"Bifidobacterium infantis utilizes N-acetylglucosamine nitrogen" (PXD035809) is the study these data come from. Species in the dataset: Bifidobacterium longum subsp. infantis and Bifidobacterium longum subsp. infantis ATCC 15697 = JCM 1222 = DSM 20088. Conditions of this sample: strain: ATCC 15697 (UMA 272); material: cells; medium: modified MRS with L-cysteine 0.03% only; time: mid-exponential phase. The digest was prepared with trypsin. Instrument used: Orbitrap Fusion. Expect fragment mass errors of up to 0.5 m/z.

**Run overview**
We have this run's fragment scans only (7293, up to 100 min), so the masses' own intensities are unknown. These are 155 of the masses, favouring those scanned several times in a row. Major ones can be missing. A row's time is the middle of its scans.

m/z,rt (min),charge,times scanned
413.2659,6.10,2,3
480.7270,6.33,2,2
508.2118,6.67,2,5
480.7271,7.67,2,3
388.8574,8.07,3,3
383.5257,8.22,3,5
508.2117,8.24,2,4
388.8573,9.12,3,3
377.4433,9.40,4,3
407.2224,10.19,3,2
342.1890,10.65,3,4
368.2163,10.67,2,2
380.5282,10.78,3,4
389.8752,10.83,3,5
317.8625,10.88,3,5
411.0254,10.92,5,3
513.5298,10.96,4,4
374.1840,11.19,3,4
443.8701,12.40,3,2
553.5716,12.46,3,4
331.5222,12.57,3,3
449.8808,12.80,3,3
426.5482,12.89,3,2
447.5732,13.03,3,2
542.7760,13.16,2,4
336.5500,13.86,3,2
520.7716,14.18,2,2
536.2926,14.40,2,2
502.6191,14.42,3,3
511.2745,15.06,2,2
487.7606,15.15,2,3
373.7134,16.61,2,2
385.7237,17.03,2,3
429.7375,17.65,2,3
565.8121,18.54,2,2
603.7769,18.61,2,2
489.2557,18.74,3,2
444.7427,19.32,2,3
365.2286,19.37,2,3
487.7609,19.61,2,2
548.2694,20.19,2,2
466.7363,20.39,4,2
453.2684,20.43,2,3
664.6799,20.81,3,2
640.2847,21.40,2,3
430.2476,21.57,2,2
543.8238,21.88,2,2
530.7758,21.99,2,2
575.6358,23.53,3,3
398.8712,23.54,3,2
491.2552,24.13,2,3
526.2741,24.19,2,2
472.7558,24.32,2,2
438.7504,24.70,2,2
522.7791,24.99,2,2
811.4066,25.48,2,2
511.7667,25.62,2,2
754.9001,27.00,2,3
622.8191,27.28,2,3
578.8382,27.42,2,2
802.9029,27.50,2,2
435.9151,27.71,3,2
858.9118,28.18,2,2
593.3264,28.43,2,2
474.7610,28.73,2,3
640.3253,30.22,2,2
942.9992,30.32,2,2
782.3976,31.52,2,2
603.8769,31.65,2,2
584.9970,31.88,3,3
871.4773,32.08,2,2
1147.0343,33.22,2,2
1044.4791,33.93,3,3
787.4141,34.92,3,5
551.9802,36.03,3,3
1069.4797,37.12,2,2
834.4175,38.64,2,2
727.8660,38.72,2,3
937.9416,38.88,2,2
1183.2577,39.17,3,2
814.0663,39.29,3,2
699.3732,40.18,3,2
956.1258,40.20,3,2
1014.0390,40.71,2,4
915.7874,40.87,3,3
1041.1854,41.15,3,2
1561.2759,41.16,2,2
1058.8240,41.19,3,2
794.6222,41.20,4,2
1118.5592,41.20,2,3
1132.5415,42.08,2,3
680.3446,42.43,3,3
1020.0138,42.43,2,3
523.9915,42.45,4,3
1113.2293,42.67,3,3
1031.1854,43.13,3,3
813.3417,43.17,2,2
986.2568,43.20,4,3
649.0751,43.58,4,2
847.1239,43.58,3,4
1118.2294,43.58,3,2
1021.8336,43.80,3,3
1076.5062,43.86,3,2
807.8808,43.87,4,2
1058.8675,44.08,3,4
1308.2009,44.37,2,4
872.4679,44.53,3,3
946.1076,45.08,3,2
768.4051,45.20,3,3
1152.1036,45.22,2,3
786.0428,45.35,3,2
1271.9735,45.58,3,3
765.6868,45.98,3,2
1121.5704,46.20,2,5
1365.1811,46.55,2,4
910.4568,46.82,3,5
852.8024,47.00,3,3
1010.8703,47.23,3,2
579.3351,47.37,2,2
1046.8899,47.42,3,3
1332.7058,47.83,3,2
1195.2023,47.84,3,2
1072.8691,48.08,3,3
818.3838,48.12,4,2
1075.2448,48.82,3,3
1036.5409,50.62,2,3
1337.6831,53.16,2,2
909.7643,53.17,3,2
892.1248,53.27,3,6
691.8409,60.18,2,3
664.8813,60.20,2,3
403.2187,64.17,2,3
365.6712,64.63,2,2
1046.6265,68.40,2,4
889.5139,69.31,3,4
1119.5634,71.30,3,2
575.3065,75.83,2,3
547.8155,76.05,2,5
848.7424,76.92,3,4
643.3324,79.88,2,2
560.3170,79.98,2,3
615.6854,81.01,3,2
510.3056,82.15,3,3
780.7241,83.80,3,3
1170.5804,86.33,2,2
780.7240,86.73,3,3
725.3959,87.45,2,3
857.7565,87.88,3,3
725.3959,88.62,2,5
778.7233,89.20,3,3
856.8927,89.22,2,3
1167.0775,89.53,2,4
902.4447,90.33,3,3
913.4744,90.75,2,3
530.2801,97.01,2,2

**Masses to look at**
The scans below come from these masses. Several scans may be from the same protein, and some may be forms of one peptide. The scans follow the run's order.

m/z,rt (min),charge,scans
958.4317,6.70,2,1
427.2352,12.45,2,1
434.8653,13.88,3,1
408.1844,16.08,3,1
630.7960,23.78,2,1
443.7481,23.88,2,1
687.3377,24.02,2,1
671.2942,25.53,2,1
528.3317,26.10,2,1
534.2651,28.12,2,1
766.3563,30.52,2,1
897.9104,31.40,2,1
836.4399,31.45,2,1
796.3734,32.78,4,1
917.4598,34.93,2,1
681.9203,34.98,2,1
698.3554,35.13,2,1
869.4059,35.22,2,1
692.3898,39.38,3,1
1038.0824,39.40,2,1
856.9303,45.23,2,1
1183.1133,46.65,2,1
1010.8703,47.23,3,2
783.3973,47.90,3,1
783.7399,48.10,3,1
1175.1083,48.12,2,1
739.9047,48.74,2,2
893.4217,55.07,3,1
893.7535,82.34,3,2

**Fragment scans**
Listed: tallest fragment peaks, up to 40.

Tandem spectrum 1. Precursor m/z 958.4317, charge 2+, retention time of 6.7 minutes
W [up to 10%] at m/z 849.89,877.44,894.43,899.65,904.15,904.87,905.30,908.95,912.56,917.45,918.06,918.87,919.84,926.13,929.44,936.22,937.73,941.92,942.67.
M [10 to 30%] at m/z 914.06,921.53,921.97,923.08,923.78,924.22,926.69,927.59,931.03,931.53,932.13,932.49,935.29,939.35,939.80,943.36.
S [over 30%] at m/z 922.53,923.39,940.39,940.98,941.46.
Candidates: not identified

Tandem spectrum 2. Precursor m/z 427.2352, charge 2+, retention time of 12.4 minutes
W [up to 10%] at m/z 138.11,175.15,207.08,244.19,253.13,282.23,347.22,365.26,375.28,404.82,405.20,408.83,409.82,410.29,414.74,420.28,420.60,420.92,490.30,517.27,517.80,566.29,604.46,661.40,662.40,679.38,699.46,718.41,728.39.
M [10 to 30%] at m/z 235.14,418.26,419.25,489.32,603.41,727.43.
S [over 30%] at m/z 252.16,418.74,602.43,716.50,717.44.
Candidates: {"HNINSIR": "99%"}
Source protein: Beta-galactosidase (Blon_2334, B7GNN6)
Peak assignments:
y1 175.15
y3 375.28
y4 489.32
y5 602.43
y6 716.50
b2 252.16
b3 365.26
b5 566.29
b6 679.38
y6-NH3 699.46
b2-NH3 235.14
b3-H2O 347.22
b6-H2O 661.40
parent-H2O²⁺ 418.26
y4 13C 490.30
y5 13C 603.41
y6 13C 717.44

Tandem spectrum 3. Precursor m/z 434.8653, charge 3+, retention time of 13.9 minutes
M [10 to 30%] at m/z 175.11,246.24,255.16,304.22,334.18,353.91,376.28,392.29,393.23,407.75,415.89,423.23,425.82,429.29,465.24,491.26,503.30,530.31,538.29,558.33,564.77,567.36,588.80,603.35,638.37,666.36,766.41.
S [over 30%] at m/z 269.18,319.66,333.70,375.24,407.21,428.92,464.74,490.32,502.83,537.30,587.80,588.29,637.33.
Candidates: {"GADRHEFDAER": "99%"}
Source protein: Beta-galactosidase (Blon_2334, B7GNN6)
Peak assignments:
y1 175.11
y2 304.22
y3 375.24
y4 490.32
y5 637.33
y6 766.41
y8²⁺ 530.31
y9²⁺ 587.80
b5 537.30
b5²⁺ 269.18
b6 666.36
b6²⁺ 333.70
b7²⁺ 407.21
b8²⁺ 464.74
b10²⁺ 564.77
parent-H2O³⁺ 428.92
y3 13C 376.28
y4 13C 491.26
b5 13C 538.29
y5 13C 638.37

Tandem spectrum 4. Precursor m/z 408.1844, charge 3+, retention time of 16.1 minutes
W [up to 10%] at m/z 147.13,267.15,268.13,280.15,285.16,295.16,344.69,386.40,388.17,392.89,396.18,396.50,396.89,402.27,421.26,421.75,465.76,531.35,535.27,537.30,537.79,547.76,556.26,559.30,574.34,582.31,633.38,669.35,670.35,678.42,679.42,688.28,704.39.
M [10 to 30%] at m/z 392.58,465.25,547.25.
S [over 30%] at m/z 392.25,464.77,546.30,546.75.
Candidates: {"MYSHADEIEK": "99%"}
Source protein: Beta-galactosidase (Blon_2334, B7GNN6)
Peak assignments:
y1 147.13
y5 633.38
y6 704.39
y7²⁺ 421.26
y8²⁺ 464.77
y9²⁺ 546.30
b2 295.16
a2 267.15

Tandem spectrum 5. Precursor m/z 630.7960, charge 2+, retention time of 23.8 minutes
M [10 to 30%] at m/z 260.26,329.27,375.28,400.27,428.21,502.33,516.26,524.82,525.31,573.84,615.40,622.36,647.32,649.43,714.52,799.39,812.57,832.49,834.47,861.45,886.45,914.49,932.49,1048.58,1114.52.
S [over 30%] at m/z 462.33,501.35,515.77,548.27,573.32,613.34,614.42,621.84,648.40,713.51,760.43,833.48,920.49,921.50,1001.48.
Candidates: {"DPQSGQWSDLK": "99%"}
Source protein: Beta-galactosidase (Blon_2334, B7GNN6)
Peak assignments:
y2 260.26
y3 375.28
y4 462.33
y5 648.40
y7 833.48
y8 920.49
y9 1048.58
y9²⁺ 524.82
y10²⁺ 573.32
b4 428.21
b6 613.34
b7 799.39
b8 886.45
b9 1001.48
b10 1114.52
a4 400.27
parent-H2O²⁺ 621.84
y5 13C 649.43
y7 13C 834.47
y8 13C 921.50

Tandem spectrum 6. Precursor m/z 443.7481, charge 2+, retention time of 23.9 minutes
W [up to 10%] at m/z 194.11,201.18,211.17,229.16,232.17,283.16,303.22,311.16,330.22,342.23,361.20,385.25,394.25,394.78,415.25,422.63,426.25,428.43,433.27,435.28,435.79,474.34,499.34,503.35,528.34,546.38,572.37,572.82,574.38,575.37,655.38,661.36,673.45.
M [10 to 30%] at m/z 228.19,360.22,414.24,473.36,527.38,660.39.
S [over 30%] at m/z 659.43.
Candidates: {"VQWLGAGR": "99%"}
Source protein: Beta-galactosidase (Blon_2334, B7GNN6)
Peak assignments:
y3 303.22
y4 360.22
y5 473.36
y6 659.43
y7²⁺ 394.25
b2 228.19
b3 414.24
b4 527.38
y4-H2O 342.23
b2-NH3 211.17
y4 13C 361.20
b3 13C 415.25
y5 13C 474.34
b4 13C 528.34
y6 13C 660.39

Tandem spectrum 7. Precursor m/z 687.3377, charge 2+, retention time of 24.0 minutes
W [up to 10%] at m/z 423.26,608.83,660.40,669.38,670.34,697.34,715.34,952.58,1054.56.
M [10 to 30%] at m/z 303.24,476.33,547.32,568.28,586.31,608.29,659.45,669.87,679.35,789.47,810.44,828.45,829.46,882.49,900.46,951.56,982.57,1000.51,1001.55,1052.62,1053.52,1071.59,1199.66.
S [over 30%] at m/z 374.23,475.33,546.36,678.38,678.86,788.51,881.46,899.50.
Candidates: {"GTYTYELATAQR": "99%"}
Source protein: Beta-galactosidase (Blon_2334, B7GNN6)
Peak assignments:
y2 303.24
y3 374.23
y4 475.33
y5 546.36
y6 659.45
y7 788.51
y8 951.56
y9 1052.62
y10²⁺ 608.29
b4 423.26
b5 586.31
b6 715.34
b7 828.45
b8 899.50
b9 1000.51
b10 1071.59
b11 1199.66
b5-H2O 568.28
b6-H2O 697.34
b7-H2O 810.44
b8-H2O 881.46
b9-H2O 982.57
b10-H2O 1053.52
parent-H2O²⁺ 678.38
y5 13C 547.32
y6 13C 660.40
y7 13C 789.47
b7 13C 829.46
b8-H2O 13C 882.49
b8 13C 900.46
y8 13C 952.58
b9 13C 1001.55
b10-H2O 13C 1054.56

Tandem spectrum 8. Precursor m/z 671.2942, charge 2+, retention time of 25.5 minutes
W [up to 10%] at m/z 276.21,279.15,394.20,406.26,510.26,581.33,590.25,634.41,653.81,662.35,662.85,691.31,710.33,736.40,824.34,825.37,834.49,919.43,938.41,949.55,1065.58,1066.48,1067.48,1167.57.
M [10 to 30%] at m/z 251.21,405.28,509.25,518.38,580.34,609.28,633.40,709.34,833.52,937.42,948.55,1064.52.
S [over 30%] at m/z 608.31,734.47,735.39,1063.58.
Candidates: {"DYDDVTDIETR": "99%"}
Source protein: Beta-galactosidase (Blon_2334, B7GNN6)
Peak assignments:
y2 276.21
y3 405.28
y4 518.38
y5 633.40
y6 734.47
y7 833.52
y8 948.55
y9 1063.58
b2 279.15
b3 394.20
b4 509.25
b5 608.31
b6 709.34
b7 824.34
b8 937.42
b9 1066.48
b10 1167.57
b5-H2O 590.25
b6-H2O 691.31
b8-H2O 919.43
a2 251.21
a5 580.34
parent-H2O²⁺ 662.35
y3 13C 406.26
b4 13C 510.26
b5 13C 609.28
y5 13C 634.41
b6 13C 710.33
y6 13C 735.39
b7 13C 825.37
y7 13C 834.49
b8 13C 938.41
y8 13C 949.55
y9 13C 1064.52
b9 13C 1067.48

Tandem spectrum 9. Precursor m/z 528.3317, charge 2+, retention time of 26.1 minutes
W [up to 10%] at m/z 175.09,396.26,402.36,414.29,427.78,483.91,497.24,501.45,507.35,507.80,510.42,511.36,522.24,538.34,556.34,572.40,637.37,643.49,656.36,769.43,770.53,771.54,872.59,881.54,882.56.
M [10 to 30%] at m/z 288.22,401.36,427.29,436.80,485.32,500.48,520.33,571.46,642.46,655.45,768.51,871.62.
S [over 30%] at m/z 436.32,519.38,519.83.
Candidates: {"LATQAAVLLR": "99%"}
Source protein: Large ribosomal subunit protein uL13 (rplM, B7GNE8)
Peak assignments:
y1 175.09
y2 288.22
y3 401.36
y4 500.48
y5 571.46
y6 642.46
y7 770.53
y8 871.62
y8²⁺ 436.32
b4 414.29
b5 485.32
b6 556.34
b7 655.45
b8 768.51
b9 881.54
y8-H2O²⁺ 427.29
b4-H2O 396.26
b6-H2O 538.34
b7-H2O 637.37
parent-H2O²⁺ 519.38
y3 13C 402.36
y4 13C 501.45
y5 13C 572.40
y6 13C 643.49
b7 13C 656.36
b8 13C 769.43
y7 13C 771.54
y8 13C 872.59
b9 13C 882.56

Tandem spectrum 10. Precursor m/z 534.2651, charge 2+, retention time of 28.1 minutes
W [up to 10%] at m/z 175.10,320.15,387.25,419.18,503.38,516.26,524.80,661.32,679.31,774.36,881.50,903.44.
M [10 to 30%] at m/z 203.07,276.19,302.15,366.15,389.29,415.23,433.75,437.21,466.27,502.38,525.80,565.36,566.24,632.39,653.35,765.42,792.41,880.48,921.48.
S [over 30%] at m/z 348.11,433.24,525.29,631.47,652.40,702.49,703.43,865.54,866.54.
Candidates: {"DSYAELLEK": "99%"}
Source protein: Large ribosomal subunit protein uL13 (rplM, B7GNE8)
Peak assignments:
y2 276.19
y3 389.29
y4 502.38
y5 631.47
y6 702.49
y7 865.54
y7²⁺ 433.24
b2 203.07
b3 366.15
b4 437.21
b5 566.24
b6 679.31
b7 792.41
b8 921.48
b3-H2O 348.11
b4-H2O 419.18
b6-H2O 661.32
b7-H2O 774.36
b8-H2O 903.44
a2 175.10
parent-H2O²⁺ 525.29
y4 13C 503.38
y5 13C 632.39
y6 13C 703.43
y7 13C 866.54

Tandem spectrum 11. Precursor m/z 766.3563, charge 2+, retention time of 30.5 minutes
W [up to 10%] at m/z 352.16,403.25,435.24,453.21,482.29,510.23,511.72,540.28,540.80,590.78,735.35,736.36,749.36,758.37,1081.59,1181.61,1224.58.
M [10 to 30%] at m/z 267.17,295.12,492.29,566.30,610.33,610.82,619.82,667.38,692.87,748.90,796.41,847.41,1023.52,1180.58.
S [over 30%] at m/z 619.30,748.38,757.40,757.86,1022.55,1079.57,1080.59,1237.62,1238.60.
Candidates: {"FFGTGPEETYLDR": "99%"}
Source protein: Beta-galactosidase (Blon_2334, B7GNN6)
Peak assignments:
y3 403.25
y4 566.30
y5 667.38
y6 796.41
y8 1022.55
y8²⁺ 511.72
y9 1079.57
y9²⁺ 540.28
y10 1180.58
y10²⁺ 590.78
y11 1237.62
y11²⁺ 619.30
y12²⁺ 692.87
b2 295.12
b3 352.16
b4 453.21
b5 510.23
b7 736.36
y11-H2O²⁺ 610.33
b4-H2O 435.24
b5-H2O 492.29
b8-H2O 847.41
b11-H2O 1224.58
a2 267.17
a5 482.29
parent-H2O²⁺ 757.40
y8 13C 1023.52
y9 13C 1080.59
y10 13C 1181.61
y11 13C 1238.60

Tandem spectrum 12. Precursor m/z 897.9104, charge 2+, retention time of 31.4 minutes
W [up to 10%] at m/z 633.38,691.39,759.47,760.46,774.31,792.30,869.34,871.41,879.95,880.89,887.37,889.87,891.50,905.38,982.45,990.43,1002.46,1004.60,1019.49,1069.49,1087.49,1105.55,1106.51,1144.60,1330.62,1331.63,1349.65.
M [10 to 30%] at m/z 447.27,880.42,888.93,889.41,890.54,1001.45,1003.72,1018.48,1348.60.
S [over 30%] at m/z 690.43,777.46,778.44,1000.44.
Candidates: unassigned

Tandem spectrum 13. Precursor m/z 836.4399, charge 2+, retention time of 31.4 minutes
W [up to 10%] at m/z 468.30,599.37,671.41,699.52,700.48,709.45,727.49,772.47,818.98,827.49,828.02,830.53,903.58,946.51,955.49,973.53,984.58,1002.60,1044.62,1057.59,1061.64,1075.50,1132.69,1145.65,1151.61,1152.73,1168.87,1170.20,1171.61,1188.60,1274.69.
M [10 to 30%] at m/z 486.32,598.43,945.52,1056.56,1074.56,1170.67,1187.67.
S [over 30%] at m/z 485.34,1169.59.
Candidates: {"AALAAETVDMTLPVNR": "99%"}
Source protein: Phenylalanine--tRNA ligase alpha subunit (pheS, B7GTP9)
Peak assignments:
y4 485.34
y5 598.43
y6 699.52
y7 830.53
y8 945.52
y9 1044.62
y10 1145.65
y11 1274.69
b8 727.49
b10 973.53
b11 1074.56
b12 1187.67
y4-NH3 468.30
b8-H2O 709.45
b10-H2O 955.49
b11-H2O 1056.56
b12-H2O 1169.59
parent-H2O²⁺ 827.49
y4 13C 486.32
y5 13C 599.37
y6 13C 700.48
y8 13C 946.51
b11-H2O 13C 1057.59
b11 13C 1075.50
b12 13C 1188.60

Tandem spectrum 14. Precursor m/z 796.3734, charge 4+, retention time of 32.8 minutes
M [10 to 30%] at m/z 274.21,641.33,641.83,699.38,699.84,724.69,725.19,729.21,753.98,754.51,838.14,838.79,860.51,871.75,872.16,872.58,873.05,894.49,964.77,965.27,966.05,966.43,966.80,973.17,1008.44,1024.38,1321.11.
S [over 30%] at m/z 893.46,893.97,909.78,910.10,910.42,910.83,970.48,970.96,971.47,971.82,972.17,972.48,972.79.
Candidates: {"LGVWNTNAFADHAPYLMPQETGNHEDVR": "90%"}
Source protein: Beta-galactosidase (Blon_2334, B7GNN6)
Peak assignments:
y2 274.21
y11²⁺ 641.33
y15²⁺ 893.46
y23³⁺ 872.16
y24³⁺ 910.10
b13²⁺ 699.38
b26³⁺ 970.48

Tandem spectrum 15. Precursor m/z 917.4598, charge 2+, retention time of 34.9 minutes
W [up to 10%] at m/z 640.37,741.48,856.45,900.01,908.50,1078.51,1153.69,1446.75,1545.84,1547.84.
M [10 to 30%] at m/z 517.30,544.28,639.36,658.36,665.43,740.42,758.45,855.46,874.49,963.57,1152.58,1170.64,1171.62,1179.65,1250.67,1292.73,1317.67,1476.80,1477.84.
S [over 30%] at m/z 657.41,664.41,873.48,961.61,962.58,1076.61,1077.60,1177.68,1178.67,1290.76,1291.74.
Candidates: {"ASQAWLTDPTVFEVNR": "99%"}
Source protein: Beta-galactosidase (Blon_2334, B7GNN6)
Peak assignments:
y4 517.30
y5 664.41
y8 961.61
y9 1076.61
y10 1177.68
y11 1290.76
y12 1476.80
y13 1547.84
b5 544.28
b6 657.41
b7 758.45
b8 873.48
b11 1170.64
b12 1317.67
b13 1446.75
b14 1545.84
b6-H2O 639.36
b7-H2O 740.42
b8-H2O 855.46
b11-H2O 1152.58
parent-H2O²⁺ 908.50
b6 13C 658.36
y5 13C 665.43
b8 13C 874.49
y8 13C 962.58
y9 13C 1077.60
b11 13C 1171.62
y10 13C 1178.67
y11 13C 1291.74
y12 13C 1477.84

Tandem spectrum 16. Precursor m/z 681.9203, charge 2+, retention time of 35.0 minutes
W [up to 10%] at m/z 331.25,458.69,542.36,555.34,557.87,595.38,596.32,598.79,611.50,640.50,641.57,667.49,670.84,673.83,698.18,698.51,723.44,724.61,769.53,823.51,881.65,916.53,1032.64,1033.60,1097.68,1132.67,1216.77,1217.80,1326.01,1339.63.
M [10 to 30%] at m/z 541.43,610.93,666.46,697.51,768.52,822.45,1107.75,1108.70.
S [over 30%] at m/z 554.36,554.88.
Candidates: {"AALPELAGVPIAIK": "99%"}
Source protein: Glutamyl-tRNA(Gln) amidotransferase subunit A (gatA, B7GTU6)
Peak assignments:
y3 331.25
y5 541.43
y6 640.50
y7 697.51
y8 768.52
y9 881.65
y11 1107.75
y11²⁺ 554.36
y12²⁺ 610.93
b6 595.38
b7 666.46
b8 723.44
b9 822.45
b11 1032.64
b13 1216.77
y5 13C 542.36
b7 13C 667.49
y8 13C 769.53
b9 13C 823.51
b11 13C 1033.60
y11 13C 1108.70

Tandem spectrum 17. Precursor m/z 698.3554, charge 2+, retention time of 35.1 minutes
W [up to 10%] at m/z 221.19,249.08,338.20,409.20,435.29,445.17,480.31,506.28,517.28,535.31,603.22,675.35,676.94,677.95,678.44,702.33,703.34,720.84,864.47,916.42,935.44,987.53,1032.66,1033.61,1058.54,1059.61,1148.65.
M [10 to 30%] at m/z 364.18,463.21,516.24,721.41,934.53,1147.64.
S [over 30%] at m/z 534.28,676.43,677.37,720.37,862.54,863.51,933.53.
Candidates: {"TFDVAWPVAAYR": "99%"}
Source protein: Beta-galactosidase (Blon_2334, B7GNN6)
Peak assignments:
y2 338.20
y3 409.20
y4 480.31
y6 676.43
y7 862.54
y8 933.53
y9 1032.66
y10 1147.64
b2 249.08
b3 364.18
b4 463.21
b5 534.28
b6 720.37
b9 987.53
b10 1058.54
b4-H2O 445.17
b5-H2O 516.24
b6-H2O 702.33
a2 221.19
a4 435.29
a5 506.28
b5-H2O 13C 517.28
b5 13C 535.31
b6-H2O 13C 703.34
y7 13C 863.51
y8 13C 934.53
y9 13C 1033.61
b10 13C 1059.61
y10 13C 1148.65

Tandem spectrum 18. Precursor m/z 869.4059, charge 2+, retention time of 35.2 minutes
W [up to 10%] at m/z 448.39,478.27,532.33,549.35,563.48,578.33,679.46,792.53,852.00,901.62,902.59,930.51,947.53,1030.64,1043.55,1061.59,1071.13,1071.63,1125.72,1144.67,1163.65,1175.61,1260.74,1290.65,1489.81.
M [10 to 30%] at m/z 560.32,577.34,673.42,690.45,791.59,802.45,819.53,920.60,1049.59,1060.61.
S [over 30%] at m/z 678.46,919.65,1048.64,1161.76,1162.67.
Candidates: {"C[+45.9877]VDNVLEQIDDSTLK": "90%"}
Source protein: Beta-galactosidase (Blon_2334, B7GNN6)
Peak assignments:
y4 448.39
y5 563.48
y6 678.46
y7 791.59
y8 919.65
y9 1048.64
y10 1161.76
y11 1260.74
y13 1489.81
b4 478.27
b5 577.34
b6 690.45
b7 819.53
b8 947.53
b9 1060.61
b10 1175.61
b11 1290.65
y8-H2O 901.62
y8-NH3 902.59
y9-H2O 1030.64
y10-NH3 1144.67
b5-NH3 560.32
b6-NH3 673.42
b7-NH3 802.45
b8-NH3 930.51
b9-NH3 1043.55
a5 549.35
b5 13C 578.33
y6 13C 679.46
y7 13C 792.53
y8 13C 920.60
y9 13C 1049.59
b9 13C 1061.59
y10 13C 1162.67

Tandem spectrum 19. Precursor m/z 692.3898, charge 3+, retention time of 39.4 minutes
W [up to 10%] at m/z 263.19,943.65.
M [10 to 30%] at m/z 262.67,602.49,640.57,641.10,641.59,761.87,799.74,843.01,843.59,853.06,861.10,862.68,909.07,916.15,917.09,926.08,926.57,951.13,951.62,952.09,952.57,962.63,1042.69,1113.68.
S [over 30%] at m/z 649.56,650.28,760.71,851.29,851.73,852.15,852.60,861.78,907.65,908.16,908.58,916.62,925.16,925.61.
Candidates: {"LIGAPYLASGVATTASNLLSR": "90%"}
Source protein: proton-translocating NAD(P)(+) transhydrogenase (Blon_1579, B7GS78)
Peak assignments:
y5 602.49
y7 760.71
y9 962.63
y17²⁺ 861.10
y19²⁺ 925.16
b8 799.74
b10 943.65
b11 1042.69
b12 1113.68
b18²⁺ 851.29
b19²⁺ 907.65
b20²⁺ 951.13
y8-H2O 843.59
y19-H2O²⁺ 916.15
b14-H2O²⁺ 649.56
y7 13C 761.87

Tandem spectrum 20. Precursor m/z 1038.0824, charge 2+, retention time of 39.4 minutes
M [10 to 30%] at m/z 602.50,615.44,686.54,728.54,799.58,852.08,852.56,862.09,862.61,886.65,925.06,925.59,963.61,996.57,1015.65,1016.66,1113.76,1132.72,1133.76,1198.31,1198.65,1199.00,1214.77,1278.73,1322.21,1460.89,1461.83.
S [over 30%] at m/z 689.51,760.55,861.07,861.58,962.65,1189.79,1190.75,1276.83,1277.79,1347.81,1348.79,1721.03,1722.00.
Same neutral mass as scan 19, in a different charge state and at about the same time. Recurring here: scan 19's b8, b12, y5, y7, y9, y17²⁺ and y19²⁺.
Candidates: {"LIGAPYLASGVATTASNLLSR": "99%"}
Source protein: proton-translocating NAD(P)(+) transhydrogenase (Blon_1579, B7GS78)
Peak assignments:
y5 602.50
y6 689.51
y7 760.55
y8 861.58
y9 962.65
y11 1132.72
y12 1189.79
y13 1276.83
y14 1347.81
y15 1460.89
y17 1721.03
y17²⁺ 861.07
y19²⁺ 925.06
b6 615.44
b7 728.54
b8 799.58
b9 886.65
b12 1113.76
b13 1214.77
y10-H2O 1015.65
y17-H2O²⁺ 852.08
b10-H2O 925.59
y9 13C 963.61
y11 13C 1133.76
y12 13C 1190.75
y13 13C 1277.79
y14 13C 1348.79
y15 13C 1461.83
y17 13C 1722.00

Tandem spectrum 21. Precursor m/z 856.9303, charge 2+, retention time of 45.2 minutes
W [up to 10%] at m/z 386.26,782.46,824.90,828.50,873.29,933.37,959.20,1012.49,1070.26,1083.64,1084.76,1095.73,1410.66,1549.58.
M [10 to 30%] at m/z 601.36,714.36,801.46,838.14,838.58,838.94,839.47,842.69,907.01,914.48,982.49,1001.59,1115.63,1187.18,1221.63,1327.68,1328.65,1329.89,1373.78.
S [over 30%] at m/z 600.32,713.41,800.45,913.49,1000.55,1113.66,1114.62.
Candidates: {"ADGAAPFAVSLLPYSSF": "90%"}
Source protein: Beta-galactosidase (Blon_2334, B7GNN6)
Peak assignments:
y5 600.32
y6 713.41
y8 913.49
y9 1012.49
y10 1083.64
y12 1327.68
b5 386.26
b9 800.45
b11 1000.55
b12 1113.66
b14 1373.78
b9-H2O 782.46
b11-H2O 982.49
b12-H2O 1095.73
y5 13C 601.36
y6 13C 714.36
b9 13C 801.46
y8 13C 914.48
b11 13C 1001.59
y10 13C 1084.76
b12 13C 1114.62
y12 13C 1328.65

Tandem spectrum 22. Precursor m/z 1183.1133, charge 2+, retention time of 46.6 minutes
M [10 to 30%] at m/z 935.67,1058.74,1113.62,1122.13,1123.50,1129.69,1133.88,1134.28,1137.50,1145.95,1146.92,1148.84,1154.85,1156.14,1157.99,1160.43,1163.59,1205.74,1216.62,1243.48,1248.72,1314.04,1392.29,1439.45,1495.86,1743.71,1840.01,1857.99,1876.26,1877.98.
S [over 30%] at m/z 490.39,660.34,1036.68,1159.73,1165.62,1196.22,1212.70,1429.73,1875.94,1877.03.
Candidates: {"M(ox)VVDEDVIAEVISSTTGIPVFK": "60%", "another sequence or form": "40%"}
Source protein: ATPase AAA-2 domain protein (Blon_0702, B7GPS6), if the peptide is right
Peak assignments:
y4 490.39
y6 660.34
y10 1036.68
y12 1248.72
b11 1216.62
b18 1875.94
b18-H2O 1857.99

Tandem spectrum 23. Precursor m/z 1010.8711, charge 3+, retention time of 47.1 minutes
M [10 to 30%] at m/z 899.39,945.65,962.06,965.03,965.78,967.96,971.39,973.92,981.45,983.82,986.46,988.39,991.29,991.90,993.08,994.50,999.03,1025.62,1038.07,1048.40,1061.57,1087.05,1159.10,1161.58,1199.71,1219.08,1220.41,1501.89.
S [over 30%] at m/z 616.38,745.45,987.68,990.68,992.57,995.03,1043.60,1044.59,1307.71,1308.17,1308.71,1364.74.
Candidates: {"GIAQTSLDTGVPVLFGVLTTDSIEQAIER": "60%", "another sequence or form": "40%"}
Source protein: 6,7-dimethyl-8-ribityllumazine synthase (ribH, B7GN04), if the peptide is right
Peak assignments:
y5 616.38
y6 745.45
y8 945.65
y10 1161.58
y18²⁺ 995.03
b22²⁺ 1087.05
b26²⁺ 1307.71
b11-H2O 1025.62
b11 or b21²⁺ 1043.60

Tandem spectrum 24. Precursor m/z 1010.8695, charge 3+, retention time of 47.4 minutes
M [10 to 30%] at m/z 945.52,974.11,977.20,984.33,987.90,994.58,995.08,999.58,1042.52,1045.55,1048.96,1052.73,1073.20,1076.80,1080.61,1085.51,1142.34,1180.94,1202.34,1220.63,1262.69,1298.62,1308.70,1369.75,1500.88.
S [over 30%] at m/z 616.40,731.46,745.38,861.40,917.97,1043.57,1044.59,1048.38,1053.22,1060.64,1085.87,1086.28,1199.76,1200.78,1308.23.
Candidates: {"GIAQTSLDTGVPVLFGVLTTDSIEQAIER": "90%"}
Source protein: 6,7-dimethyl-8-ribityllumazine synthase (ribH, B7GN04)
Peak assignments:
y5 616.40
y6 745.38
y8 945.52
y9 1060.64
y11 1262.69
y18²⁺ 994.58
y22²⁺ 1180.94
y9-H2O 1042.52
b20-H2O²⁺ 977.20
b26-H2O²⁺ 1298.62
b11 or b21²⁺ 1043.57

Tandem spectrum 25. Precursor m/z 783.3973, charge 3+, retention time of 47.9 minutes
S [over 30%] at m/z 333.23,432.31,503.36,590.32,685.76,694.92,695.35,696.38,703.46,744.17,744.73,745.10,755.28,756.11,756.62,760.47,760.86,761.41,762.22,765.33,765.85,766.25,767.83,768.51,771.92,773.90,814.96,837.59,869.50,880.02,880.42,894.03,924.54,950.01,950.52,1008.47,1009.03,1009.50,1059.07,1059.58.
Candidates: {"QFPEFEDPLDAVVTGLSAVTGR": "90%"}
Source protein: ABC transporter related (Blon_1476, B7GRX7)
Peak assignments:
y3 333.23
y4 432.31
y5 503.36
y6 590.32
y7 703.46
y8 760.47
b12²⁺ 694.92
b13²⁺ 744.73
b16²⁺ 880.02
b19²⁺ 1008.47
b20²⁺ 1059.07

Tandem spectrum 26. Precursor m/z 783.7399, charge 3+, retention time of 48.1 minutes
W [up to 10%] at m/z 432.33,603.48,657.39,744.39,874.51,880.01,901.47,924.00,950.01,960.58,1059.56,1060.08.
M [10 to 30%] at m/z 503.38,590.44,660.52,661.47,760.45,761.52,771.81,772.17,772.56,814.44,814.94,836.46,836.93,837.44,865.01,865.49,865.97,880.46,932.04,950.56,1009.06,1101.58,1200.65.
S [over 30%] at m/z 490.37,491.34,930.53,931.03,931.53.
Candidates: {"MVVDEDVIAEVISSTTGIPVFK": "90%"}
Source protein: ATPase AAA-2 domain protein (Blon_0702, B7GPS6)
Peak assignments:
y4 490.37
y5 603.48
y6 660.52
y7 761.52
y20²⁺ 1060.08
b8 901.47
b10 1101.58
b11 1200.65
b12²⁺ 657.39
b18²⁺ 930.53
y9-H2O 931.53
y15-H2O²⁺ 772.56
b16-H2O²⁺ 836.46
b17-H2O²⁺ 865.01
a7 760.45
y4 13C 491.34
y6 13C 661.47

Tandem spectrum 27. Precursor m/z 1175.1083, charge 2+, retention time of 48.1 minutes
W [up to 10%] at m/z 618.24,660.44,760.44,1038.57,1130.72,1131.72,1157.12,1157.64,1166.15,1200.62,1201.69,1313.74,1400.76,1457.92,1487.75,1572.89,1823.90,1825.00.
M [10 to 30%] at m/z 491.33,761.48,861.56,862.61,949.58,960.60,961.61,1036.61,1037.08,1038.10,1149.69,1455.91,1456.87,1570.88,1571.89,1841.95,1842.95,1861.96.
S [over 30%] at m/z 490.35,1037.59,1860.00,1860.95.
The same neutral mass as scan 26, in a different charge state and at about the same time. Shared peaks include that scan's b11, y4, y6 and y7.
Candidates: {"MVVDEDVIAEVISSTTGIPVFK": "90%"}
Source protein: ATPase AAA-2 domain protein (Blon_0702, B7GPS6)
Peak assignments:
y4 490.35
y6 660.44
y7 761.48
y8 862.61
y9 949.58
y10 1036.61
y11 1149.69
b11 1200.62
b12 1313.74
b13 1400.76
b14 1487.75
b18 1860.00
b15-H2O 1570.88
b18-H2O 1841.95
a7 760.44
parent-H2O²⁺ 1166.15
y4 13C 491.33
b18-H2O 13C 1842.95
b18 13C 1860.95

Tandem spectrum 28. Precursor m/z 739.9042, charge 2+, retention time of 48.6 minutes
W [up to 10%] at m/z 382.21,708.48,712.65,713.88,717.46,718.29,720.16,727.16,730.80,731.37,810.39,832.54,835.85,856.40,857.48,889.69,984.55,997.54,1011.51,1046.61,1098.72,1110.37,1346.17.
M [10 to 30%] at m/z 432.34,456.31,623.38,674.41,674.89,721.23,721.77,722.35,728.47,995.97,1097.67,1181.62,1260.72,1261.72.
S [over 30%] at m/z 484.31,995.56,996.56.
Candidates: {"LALWPFGAQIYSL": "99%"}
Source protein: Inner membrane component domain-containing protein (Blon_1682, B7GSS8)
Peak assignments:
y3 382.21
y5 623.38
y9 995.56
y10 1181.62
b4 484.31
b6 728.47
b8 856.40
b9 984.55
b10 1097.67
b11 1260.72
a4 456.31
parent-H2O²⁺ 730.80
b10 13C 1098.72

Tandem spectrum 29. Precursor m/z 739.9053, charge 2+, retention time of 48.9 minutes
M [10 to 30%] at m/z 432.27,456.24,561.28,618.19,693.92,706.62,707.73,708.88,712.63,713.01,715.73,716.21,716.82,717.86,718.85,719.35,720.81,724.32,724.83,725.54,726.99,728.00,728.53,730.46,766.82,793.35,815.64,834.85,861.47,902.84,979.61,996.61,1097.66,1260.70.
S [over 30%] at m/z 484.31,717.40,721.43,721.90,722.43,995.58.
Same precursor as scan 28 and at about the same time. Recurring here: that scan's b4, b6, b10, b11 and y9.
Candidates: {"LALWPFGAQIYSL": "90%"}
Source protein: Inner membrane component domain-containing protein (Blon_1682, B7GSS8)
Peak assignments:
y9 995.58
b4 484.31
b6 728.53
b10 1097.66
b11 1260.70
a4 456.24
y9 13C 996.61

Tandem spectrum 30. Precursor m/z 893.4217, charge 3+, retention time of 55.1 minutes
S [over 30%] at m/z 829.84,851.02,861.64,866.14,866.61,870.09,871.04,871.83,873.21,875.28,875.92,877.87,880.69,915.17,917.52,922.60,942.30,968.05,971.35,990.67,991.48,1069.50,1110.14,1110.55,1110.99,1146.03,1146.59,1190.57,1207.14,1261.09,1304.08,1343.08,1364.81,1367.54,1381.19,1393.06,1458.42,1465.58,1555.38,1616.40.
Candidates: no confident match

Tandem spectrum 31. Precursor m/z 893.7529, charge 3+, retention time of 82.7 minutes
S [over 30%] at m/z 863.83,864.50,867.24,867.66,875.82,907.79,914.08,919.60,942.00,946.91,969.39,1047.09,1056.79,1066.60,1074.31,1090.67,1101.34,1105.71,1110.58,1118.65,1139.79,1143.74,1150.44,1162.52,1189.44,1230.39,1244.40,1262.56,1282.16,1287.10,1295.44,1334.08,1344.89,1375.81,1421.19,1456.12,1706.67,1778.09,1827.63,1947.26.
Candidates: none found

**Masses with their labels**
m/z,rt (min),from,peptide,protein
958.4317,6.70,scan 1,unknown,-
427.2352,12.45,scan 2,HNINSIR,Beta-galactosidase (B7GNN6)
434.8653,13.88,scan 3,GADRHEFDAER,Beta-galactosidase (B7GNN6)
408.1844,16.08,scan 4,MYSHADEIEK,Beta-galactosidase (B7GNN6)
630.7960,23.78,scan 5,DPQSGQWSDLK,Beta-galactosidase (B7GNN6)
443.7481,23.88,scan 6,VQWLGAGR,Beta-galactosidase (B7GNN6)
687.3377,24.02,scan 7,GTYTYELATAQR,Beta-galactosidase (B7GNN6)
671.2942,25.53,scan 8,DYDDVTDIETR,Beta-galactosidase (B7GNN6)
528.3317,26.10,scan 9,LATQAAVLLR,rplM
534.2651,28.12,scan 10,DSYAELLEK,rplM
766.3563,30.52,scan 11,FFGTGPEETYLDR,Beta-galactosidase (B7GNN6)
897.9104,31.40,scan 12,unknown,-
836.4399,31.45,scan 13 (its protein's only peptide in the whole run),AALAAETVDMTLPVNR,pheS (rests on one peptide)
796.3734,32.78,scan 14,LGVWNTNAFADHAPYLMPQETGNHEDVR,Beta-galactosidase (B7GNN6)
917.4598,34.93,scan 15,ASQAWLTDPTVFEVNR,Beta-galactosidase (B7GNN6)
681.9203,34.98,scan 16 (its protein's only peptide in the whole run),AALPELAGVPIAIK,gatA (rests on one peptide)
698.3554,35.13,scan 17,TFDVAWPVAAYR,Beta-galactosidase (B7GNN6)
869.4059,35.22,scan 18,C[+45.9877]VDNVLEQIDDSTLK,Beta-galactosidase (B7GNN6)
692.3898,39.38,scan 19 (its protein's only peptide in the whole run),LIGAPYLASGVATTASNLLSR,proton-translocating NAD(P)(+) transhydrogenase (B7GS78) (rests on one peptide)
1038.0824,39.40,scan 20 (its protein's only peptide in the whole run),LIGAPYLASGVATTASNLLSR,proton-translocating NAD(P)(+) transhydrogenase (B7GS78) (rests on one peptide)
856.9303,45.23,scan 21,ADGAAPFAVSLLPYSSF,Beta-galactosidase (B7GNN6)
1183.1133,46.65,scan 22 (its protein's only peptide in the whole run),M(ox)VVDEDVIAEVISSTTGIPVFK (uncertain),"ATPase AAA-2 domain protein (B7GPS6), if the peptide is right (rests on one peptide)"
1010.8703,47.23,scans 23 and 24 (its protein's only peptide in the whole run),GIAQTSLDTGVPVLFGVLTTDSIEQAIER,ribH (rests on one peptide)
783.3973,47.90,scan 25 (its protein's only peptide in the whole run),QFPEFEDPLDAVVTGLSAVTGR,ABC transporter related (B7GRX7) (rests on one peptide)
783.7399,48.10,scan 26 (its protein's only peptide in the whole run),MVVDEDVIAEVISSTTGIPVFK,ATPase AAA-2 domain protein (B7GPS6) (rests on one peptide)
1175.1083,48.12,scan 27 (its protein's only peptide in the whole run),MVVDEDVIAEVISSTTGIPVFK,ATPase AAA-2 domain protein (B7GPS6) (rests on one peptide)
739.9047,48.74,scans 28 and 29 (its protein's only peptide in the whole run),LALWPFGAQIYSL,Inner membrane component domain-containing protein (B7GSS8) (rests on one peptide)
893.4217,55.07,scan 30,unknown,-
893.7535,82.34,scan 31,unknown,-

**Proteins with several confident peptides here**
- Scans 2, 3, 4, 5, 6, 7, 8, 11, 14, 15, 17, 18 and 21: 13 peptides of Beta-galactosidase (Blon_2334, B7GNN6). These scans cover residues 10-25, 38-48, 352-362, 381-387, 502-522, 677-688, 801-808, 812-838, 887-899, 904-931 and 948-964 of its 1023 residues.
- Scans 9 and 10: 2 peptides of Large ribosomal subunit protein uL13 (rplM, B7GNE8). These scans cover residues 28-37 and 86-94 of its 149 residues.